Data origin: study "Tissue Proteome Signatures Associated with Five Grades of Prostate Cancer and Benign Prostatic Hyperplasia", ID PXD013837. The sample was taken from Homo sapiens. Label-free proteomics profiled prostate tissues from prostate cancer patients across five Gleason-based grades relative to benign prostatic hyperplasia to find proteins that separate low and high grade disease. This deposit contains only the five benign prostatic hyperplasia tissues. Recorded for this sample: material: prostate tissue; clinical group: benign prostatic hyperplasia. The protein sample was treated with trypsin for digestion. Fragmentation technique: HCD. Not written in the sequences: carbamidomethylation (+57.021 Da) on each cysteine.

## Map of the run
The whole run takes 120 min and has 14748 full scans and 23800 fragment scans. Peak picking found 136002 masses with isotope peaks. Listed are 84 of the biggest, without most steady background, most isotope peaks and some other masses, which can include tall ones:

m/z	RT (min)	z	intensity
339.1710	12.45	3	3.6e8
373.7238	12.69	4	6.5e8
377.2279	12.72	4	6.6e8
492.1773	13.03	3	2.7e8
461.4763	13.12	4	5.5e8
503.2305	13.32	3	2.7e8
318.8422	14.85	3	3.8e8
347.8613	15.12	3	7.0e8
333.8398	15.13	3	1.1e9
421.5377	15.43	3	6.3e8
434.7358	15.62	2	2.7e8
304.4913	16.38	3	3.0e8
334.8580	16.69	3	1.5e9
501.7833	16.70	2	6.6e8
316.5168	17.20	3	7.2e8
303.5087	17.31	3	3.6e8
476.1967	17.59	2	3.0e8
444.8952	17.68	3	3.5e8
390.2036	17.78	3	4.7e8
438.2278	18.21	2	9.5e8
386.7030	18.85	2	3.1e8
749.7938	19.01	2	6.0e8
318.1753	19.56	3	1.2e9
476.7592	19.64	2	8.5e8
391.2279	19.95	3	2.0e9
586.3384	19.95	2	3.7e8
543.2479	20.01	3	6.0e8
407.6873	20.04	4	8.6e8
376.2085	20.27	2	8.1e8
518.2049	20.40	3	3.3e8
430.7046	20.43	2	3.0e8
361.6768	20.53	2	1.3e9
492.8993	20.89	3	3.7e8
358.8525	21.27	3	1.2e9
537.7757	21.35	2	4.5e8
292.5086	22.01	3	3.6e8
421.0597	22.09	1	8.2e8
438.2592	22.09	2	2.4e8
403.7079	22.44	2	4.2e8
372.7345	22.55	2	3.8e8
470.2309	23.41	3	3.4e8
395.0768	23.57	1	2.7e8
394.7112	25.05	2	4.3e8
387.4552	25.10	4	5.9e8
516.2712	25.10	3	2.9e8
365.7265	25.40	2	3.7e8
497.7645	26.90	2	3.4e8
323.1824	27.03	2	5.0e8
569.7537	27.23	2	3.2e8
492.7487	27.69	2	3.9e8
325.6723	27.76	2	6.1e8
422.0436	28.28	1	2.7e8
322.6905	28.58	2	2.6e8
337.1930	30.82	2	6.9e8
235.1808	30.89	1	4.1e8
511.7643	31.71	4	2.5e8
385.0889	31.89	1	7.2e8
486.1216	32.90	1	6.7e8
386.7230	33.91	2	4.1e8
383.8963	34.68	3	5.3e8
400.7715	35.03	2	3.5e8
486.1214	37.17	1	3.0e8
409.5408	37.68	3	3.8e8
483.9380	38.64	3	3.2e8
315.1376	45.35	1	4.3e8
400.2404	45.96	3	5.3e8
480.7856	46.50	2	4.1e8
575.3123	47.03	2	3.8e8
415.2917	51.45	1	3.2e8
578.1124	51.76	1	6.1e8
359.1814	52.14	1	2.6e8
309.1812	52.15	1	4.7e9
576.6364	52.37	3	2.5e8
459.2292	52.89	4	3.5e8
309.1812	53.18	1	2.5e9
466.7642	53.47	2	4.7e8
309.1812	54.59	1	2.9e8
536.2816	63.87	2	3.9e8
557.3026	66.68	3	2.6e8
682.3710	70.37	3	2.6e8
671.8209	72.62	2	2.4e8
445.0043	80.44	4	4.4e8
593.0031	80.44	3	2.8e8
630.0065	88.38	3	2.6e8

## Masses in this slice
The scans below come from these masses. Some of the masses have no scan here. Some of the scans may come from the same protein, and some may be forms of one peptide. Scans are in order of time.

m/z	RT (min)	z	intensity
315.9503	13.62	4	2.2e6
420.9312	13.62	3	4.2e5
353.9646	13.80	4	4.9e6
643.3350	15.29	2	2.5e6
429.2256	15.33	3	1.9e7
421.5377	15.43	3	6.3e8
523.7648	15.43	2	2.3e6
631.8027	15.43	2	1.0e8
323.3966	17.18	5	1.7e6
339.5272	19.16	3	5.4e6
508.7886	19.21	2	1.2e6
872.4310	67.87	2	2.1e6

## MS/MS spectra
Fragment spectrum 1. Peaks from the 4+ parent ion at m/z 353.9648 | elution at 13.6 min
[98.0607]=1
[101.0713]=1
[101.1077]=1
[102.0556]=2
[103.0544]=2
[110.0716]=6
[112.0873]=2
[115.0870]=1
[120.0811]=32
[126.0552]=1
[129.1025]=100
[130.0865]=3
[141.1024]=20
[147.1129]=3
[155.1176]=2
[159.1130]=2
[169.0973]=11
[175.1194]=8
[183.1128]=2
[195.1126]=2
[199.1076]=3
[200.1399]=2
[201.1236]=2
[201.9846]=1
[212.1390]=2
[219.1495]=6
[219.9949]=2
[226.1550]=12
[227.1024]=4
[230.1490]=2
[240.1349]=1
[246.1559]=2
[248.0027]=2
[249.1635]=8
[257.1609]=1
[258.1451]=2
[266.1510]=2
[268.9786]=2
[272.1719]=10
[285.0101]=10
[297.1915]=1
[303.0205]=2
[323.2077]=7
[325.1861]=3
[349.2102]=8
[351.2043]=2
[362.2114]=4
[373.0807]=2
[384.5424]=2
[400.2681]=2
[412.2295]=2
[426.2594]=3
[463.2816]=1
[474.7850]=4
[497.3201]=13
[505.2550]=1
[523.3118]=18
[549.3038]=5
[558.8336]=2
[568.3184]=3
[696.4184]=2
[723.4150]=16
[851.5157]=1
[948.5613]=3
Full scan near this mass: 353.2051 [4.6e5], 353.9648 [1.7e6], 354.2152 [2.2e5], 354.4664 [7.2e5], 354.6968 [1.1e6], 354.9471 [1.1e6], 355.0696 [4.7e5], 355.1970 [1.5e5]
Sequence: AKPAPPKPEPRPK
Estimated confidence: confident, 99%
From: High mobility group nucleosome-binding domain-containing protein 4 (HMGN4, O00479)
Peak identities: y1-H2O 129.1025; y9²⁺ 523.3118; y6 723.4150; y4 497.3201; y2-H2O 226.1550; y9³⁺ 349.2102; y4²⁺ 249.1635; internal PPK 323.2077; internal PPKPE 549.3038; y8²⁺ 474.7850; y6²⁺ 362.2114; y1-NH3 130.0865; y8 948.5613; y1 147.1129; y7²⁺ 426.2594; immonium E 102.0556; b2 200.1399; b4-NH3 351.2043; y3 400.2681; y10²⁺ 558.8336; b2-NH3 183.1128; internal PAP 266.1510; immonium R-NH3 112.0873; b3 297.1915; y7 851.5157; immonium K 101.1077

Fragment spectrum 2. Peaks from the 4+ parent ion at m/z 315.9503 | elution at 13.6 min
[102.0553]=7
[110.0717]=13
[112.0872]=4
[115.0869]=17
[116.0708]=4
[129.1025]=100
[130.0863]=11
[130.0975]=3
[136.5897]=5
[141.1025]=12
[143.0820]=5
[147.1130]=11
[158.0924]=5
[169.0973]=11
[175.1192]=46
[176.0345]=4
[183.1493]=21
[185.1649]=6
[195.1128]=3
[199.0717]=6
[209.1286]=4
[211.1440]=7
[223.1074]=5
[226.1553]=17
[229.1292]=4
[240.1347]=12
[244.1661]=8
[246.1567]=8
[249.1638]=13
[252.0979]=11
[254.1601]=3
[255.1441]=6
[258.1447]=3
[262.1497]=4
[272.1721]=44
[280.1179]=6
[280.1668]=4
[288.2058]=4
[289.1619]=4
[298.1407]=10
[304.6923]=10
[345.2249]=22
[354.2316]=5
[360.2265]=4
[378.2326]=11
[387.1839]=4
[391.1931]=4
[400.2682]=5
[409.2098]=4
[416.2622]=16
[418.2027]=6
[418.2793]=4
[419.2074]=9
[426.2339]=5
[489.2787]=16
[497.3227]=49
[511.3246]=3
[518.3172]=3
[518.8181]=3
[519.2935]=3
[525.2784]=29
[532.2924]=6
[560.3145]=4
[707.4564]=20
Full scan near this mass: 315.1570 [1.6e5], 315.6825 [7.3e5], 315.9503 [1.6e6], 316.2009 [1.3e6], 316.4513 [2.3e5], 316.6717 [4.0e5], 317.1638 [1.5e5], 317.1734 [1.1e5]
Sequence: KPAEKPLPKPR
Estimated confidence: confident, 99%
From: Hepatoma-derived growth factor-related protein 2 (HDGFL2, Q7Z4V5)
Peak identities: y4 497.3227; y1 175.1192; y2 272.1721; y6 707.4564; b2 226.1553; y4²⁺ 249.1638; y10³⁺ 378.2326; internal PAE 298.1407; immonium E 102.0553; y2-NH3 255.1441; y1-NH3 158.0924; y3 400.2682; b4 426.2339; y2²⁺ 136.5897; y6²⁺ 354.2316; immonium R-NH3 112.0872; b3-NH3 280.1668; b2-NH3 209.1286; y7²⁺ 418.2793; b4-NH3 409.2098; y9²⁺ 13C 518.8181; y9²⁺ 518.3172; y2-H2O 254.1601

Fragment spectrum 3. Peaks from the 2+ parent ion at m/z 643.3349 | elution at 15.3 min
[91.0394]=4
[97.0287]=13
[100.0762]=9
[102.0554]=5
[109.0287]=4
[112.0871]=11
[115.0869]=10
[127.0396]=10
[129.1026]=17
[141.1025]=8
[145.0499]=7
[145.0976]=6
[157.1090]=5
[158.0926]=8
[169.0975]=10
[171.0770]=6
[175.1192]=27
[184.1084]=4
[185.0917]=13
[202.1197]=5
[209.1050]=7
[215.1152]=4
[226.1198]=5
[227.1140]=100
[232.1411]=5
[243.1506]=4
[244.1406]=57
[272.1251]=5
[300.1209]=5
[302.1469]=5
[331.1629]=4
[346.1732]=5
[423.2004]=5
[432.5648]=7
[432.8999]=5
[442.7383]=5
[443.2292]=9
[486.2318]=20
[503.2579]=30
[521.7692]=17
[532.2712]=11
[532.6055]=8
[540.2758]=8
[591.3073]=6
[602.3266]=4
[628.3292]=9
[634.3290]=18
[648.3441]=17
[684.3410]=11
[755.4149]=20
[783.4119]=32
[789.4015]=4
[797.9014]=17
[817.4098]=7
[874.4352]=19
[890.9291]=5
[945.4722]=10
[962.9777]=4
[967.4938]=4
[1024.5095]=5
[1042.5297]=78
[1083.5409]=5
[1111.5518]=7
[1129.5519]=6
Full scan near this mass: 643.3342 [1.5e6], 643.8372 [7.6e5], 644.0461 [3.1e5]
Sequence: SRPAGGSAVPSSGR
Estimated confidence: confident, 99%
From: Tensin-1 (TNS1, Q9HBL0)
Peak identities: b2-NH3 227.1140; y12 1042.5297; b2 244.1406; b9 783.4119; y5 503.2579; y1 175.1192; y5-NH3 486.2318; a9 755.4149; y10 874.4352; parent-H2O²⁺ 634.3290; y12²⁺ 521.7692; internal PS 185.0917; immonium R-NH3 112.0871; b8 684.3410; internal PA 169.0975; y11 945.4722; internal PA-CO 141.1025; y1-NH3 158.0926; b13 1111.5518; y9 817.4098; y13-NH3²⁺ 591.3073; y12-H2O 1024.5095; y1-H2O 157.1090; y3-NH3 302.1469; internal PSS 272.1251; y2 232.1411; internal PAG 226.1198; y2-NH3 215.1152; b11 967.4938; y6 602.3266

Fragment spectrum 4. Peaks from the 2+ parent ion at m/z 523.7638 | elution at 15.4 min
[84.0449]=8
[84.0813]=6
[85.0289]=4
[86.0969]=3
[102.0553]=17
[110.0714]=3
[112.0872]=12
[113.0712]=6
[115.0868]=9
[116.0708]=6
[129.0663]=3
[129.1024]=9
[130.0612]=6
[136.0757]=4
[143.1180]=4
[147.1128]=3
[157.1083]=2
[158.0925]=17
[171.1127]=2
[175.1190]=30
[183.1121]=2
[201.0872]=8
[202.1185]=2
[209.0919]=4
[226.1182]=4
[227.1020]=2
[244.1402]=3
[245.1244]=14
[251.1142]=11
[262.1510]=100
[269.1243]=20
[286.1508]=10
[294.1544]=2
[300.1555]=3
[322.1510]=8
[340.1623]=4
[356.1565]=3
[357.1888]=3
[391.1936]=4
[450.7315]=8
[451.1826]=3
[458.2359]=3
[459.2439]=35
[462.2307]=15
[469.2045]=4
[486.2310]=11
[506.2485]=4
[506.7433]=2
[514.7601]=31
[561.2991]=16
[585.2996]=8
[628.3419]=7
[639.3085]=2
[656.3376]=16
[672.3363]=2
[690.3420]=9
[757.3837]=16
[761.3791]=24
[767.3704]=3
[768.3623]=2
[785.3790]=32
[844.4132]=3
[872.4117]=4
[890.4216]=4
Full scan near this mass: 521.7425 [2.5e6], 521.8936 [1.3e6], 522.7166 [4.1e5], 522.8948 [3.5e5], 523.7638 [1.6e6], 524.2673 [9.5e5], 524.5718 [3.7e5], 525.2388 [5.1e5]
Sequence: ERAEVAESR
Estimated confidence: confident, 99%
From: Isoform 2 of Tropomyosin beta chain (TPM2, P07951-2) (or a close relative)
Peak identities: y2 262.1510; y8²⁺ 459.2439; b7 785.3790; parent-H2O²⁺ 514.7601; y1 175.1190; y7 761.3791; b2-NH3 269.1243; y1-NH3 158.0925; a1 102.0553; y5 561.2991; b6 656.3376; a7 757.3837; y4 462.2307; y2-NH3 245.1244; immonium R-NH3 112.0872; b4 486.2310; b2 286.1508; y6 690.3420; internal AE 201.0872; b5 585.2996; y8-NH3²⁺ 450.7315; immonium E-H2O 84.0449; a6 628.3419; b3-NH3 340.1623; b8 872.4117; internal VA-CO 143.1180; b4-NH3 469.2045; y3 391.1936; b7-H2O 767.3704; a8 844.4132; internal AEV 300.1555; b3 357.1888; a4 458.2359; y2-H2O 244.1402; y1-H2O 157.1083; internal VA 171.1127; y6-H2O 672.3363; b6-NH3 639.3085

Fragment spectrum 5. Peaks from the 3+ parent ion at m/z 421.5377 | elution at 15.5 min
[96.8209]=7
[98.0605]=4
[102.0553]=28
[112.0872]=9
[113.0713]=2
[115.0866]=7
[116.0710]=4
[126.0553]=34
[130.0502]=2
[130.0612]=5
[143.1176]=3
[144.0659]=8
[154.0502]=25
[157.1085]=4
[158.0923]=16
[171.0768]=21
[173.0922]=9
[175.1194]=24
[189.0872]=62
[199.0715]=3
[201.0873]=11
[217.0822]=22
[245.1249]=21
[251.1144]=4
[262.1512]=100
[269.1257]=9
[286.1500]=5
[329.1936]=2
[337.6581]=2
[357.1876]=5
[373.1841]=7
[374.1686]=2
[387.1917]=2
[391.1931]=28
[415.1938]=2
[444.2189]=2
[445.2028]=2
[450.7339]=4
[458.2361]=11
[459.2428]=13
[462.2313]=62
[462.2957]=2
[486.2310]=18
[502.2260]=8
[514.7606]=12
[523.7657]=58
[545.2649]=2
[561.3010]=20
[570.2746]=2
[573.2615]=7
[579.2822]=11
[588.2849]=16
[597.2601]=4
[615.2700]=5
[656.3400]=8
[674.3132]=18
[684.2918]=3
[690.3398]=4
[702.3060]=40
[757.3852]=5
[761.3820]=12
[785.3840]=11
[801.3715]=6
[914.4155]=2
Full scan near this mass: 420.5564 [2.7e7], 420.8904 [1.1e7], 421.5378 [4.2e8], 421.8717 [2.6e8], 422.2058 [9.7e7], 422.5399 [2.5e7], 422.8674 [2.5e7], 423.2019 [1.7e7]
Against scan 4, the neutral mass is about 216.08 Da heavier. The two peak together, so the shorter may have broken off the longer in the ion source. Shared peaks include scan 4's y1, y2, y3, y4, y5, y6, y7 and y8²⁺. Shifted by that mass: scan 4's b2 to 502.2260 (b4 here), b3 to 573.2615 (b5 here), b4 to 702.3060 (b6 here), b5 to 801.3715 (b7 here).
Sequence: SEERAEVAESR
Estimated confidence: confident, 99%
From: Isoform 2 of Tropomyosin beta chain (TPM2, P07951-2) (or a close relative)
Peak identities: y2 262.1512; y4 462.2313; a2 189.0872; y9²⁺ 523.7657; b6 702.3060; y3 391.1931; immonium E 102.0553; y1 175.1194; b2 217.0822; y2-NH3 245.1249; y5 561.3010; a6 674.3132; internal EERA 486.2310; y10²⁺ 588.2849; y1-NH3 158.0923; y8²⁺ 459.2428; y7 761.3820; y9-H2O²⁺ 514.7606; y10-H2O²⁺ 579.2822; internal AE 201.0873; immonium R-NH3 112.0872; internal AE-CO 173.0922; b4 502.2260; y3-H2O 373.1841; b5 573.2615; b7 801.3715; internal ER 286.1500; internal ERA 357.1876; y8-NH3²⁺ 450.7339; y1-H2O 157.1085; y6 690.3398; b2-H2O 199.0715; b6-H2O 684.2918; a5 545.2649; internal EER 415.1938; y3-NH3 374.1686; y4-NH3 445.2028; y4-H2O 444.2189

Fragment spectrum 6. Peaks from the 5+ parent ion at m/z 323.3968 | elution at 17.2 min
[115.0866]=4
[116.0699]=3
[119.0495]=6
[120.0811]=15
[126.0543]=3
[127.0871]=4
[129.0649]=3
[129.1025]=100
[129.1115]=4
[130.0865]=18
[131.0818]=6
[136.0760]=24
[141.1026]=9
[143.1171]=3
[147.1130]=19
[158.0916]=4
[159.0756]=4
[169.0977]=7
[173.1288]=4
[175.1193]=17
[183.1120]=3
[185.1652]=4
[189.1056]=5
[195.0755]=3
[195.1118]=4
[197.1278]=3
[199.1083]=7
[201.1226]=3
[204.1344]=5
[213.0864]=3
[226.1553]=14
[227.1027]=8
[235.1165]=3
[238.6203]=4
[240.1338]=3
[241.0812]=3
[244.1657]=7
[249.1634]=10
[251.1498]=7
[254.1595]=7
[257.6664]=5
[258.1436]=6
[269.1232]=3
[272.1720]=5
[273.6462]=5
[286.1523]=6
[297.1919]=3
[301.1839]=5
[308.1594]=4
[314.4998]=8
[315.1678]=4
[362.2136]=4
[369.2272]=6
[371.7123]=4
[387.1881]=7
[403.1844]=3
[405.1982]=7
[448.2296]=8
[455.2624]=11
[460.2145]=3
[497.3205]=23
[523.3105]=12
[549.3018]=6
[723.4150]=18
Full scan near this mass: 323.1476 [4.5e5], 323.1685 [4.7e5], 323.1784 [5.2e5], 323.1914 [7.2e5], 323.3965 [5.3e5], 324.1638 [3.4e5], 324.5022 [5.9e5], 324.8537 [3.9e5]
Against scan 1, the neutral mass is about 200.12 Da heavier. Recurring here: that scan's y1, y4, y4²⁺, y6, y6²⁺ and y9²⁺.
Sequence: LSAKPAPPKPEPRPK
Estimated confidence: leaning, 75%
Could also be: LSAKPAPPKPEPKPR (doubtful, 15%)
More than one peptide fits the precursor and some of the fragments.
From: High mobility group nucleosome-binding domain-containing protein 4 (HMGN4, O00479), if the peptide is right
Peak identities under the best match: y1-H2O 129.1025; y4 497.3205; y1 147.1130; y6 723.4150; y1-NH3 130.0865; y2-H2O 226.1553; y9²⁺ 523.3105; y4²⁺ 249.1634; y2 244.1657; internal PPKPE 549.3018; y6²⁺ 362.2136; a2 173.1288; internal AKP 297.1919; b2 201.1226; b2-H2O 183.1120

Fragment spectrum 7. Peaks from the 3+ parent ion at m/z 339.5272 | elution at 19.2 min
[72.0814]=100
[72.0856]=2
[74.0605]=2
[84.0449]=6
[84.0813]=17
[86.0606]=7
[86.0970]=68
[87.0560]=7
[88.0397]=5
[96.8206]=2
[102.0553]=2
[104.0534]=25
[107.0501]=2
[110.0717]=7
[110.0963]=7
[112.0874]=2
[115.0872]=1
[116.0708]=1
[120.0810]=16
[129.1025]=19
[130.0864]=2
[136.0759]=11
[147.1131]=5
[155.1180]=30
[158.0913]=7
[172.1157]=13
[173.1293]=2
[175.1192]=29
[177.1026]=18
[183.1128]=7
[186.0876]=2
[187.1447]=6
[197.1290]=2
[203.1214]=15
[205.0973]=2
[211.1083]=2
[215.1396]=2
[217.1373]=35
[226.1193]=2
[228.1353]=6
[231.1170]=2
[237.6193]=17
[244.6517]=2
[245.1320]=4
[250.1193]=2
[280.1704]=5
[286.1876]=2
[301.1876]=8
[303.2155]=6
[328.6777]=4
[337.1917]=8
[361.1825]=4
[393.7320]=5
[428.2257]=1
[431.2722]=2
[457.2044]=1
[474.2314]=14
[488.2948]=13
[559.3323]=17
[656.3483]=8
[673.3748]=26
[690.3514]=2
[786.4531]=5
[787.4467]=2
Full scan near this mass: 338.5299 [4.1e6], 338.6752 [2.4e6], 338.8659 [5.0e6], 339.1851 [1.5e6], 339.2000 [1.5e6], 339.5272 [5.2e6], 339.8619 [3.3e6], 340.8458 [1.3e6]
Sequence: VMLNAGQKR
Estimated confidence: confident, 99%
From: Tensin-1 (TNS1, Q9HBL0)
Peak identities: immonium V 72.0814; immonium L/I 86.0970; internal ML-CO 217.1373; y1 175.1192; y6 673.3748; immonium M 104.0534; immonium K-NH3 84.0813; y5 559.3323; a2 203.1214; y4 488.2948; y6-NH3 656.3483; y6²⁺ 337.1917; y1-NH3 158.0913; immonium N 87.0560; internal LN 228.1353; y2 303.2155; immonium Q-NH3 84.0449; y7 786.4531; y7²⁺ 393.7320; y5²⁺ 280.1704; y6-NH3²⁺ 328.6777; internal ML 245.1320; internal NA 186.0876; immonium R-NH3 112.0874; y3 431.2722; y4²⁺ 244.6517; y2-NH3 286.1876; b2 231.1170

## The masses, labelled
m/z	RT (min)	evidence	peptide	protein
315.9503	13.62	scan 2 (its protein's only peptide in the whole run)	KPAEKPLPKPR	HDGFL2 (rests on one peptide)
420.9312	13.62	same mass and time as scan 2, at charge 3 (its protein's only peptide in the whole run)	KPAEKPLPKPR	HDGFL2 (rests on one peptide)
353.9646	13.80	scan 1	AKPAPPKPEPRPK	HMGN4
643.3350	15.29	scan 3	SRPAGGSAVPSSGR	TNS1
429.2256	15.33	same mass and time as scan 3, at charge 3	SRPAGGSAVPSSGR	TNS1
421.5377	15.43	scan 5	SEERAEVAESR	TPM2 (or a close relative)
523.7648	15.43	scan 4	ERAEVAESR	TPM2 (or a close relative)
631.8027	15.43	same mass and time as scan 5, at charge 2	SEERAEVAESR	TPM2 (or a close relative)
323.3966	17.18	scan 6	LSAKPAPPKPEPRPK (uncertain)	HMGN4, if the peptide is right
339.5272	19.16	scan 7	VMLNAGQKR	TNS1
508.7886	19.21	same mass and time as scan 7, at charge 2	VMLNAGQKR	TNS1
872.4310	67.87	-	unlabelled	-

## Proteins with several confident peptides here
- Scans 3 and 7: 2 peptides of Tensin-1 (TNS1, Q9HBL0). These scans cover residues 590-603 and 1831-1839 of its 1839 residues.
- Scans 4 and 5: 2 peptides of Isoform 2 of Tropomyosin beta chain (TPM2, P07951-2). These scans cover residues 179-189 of its 284 residues. Each could also come from a close relative.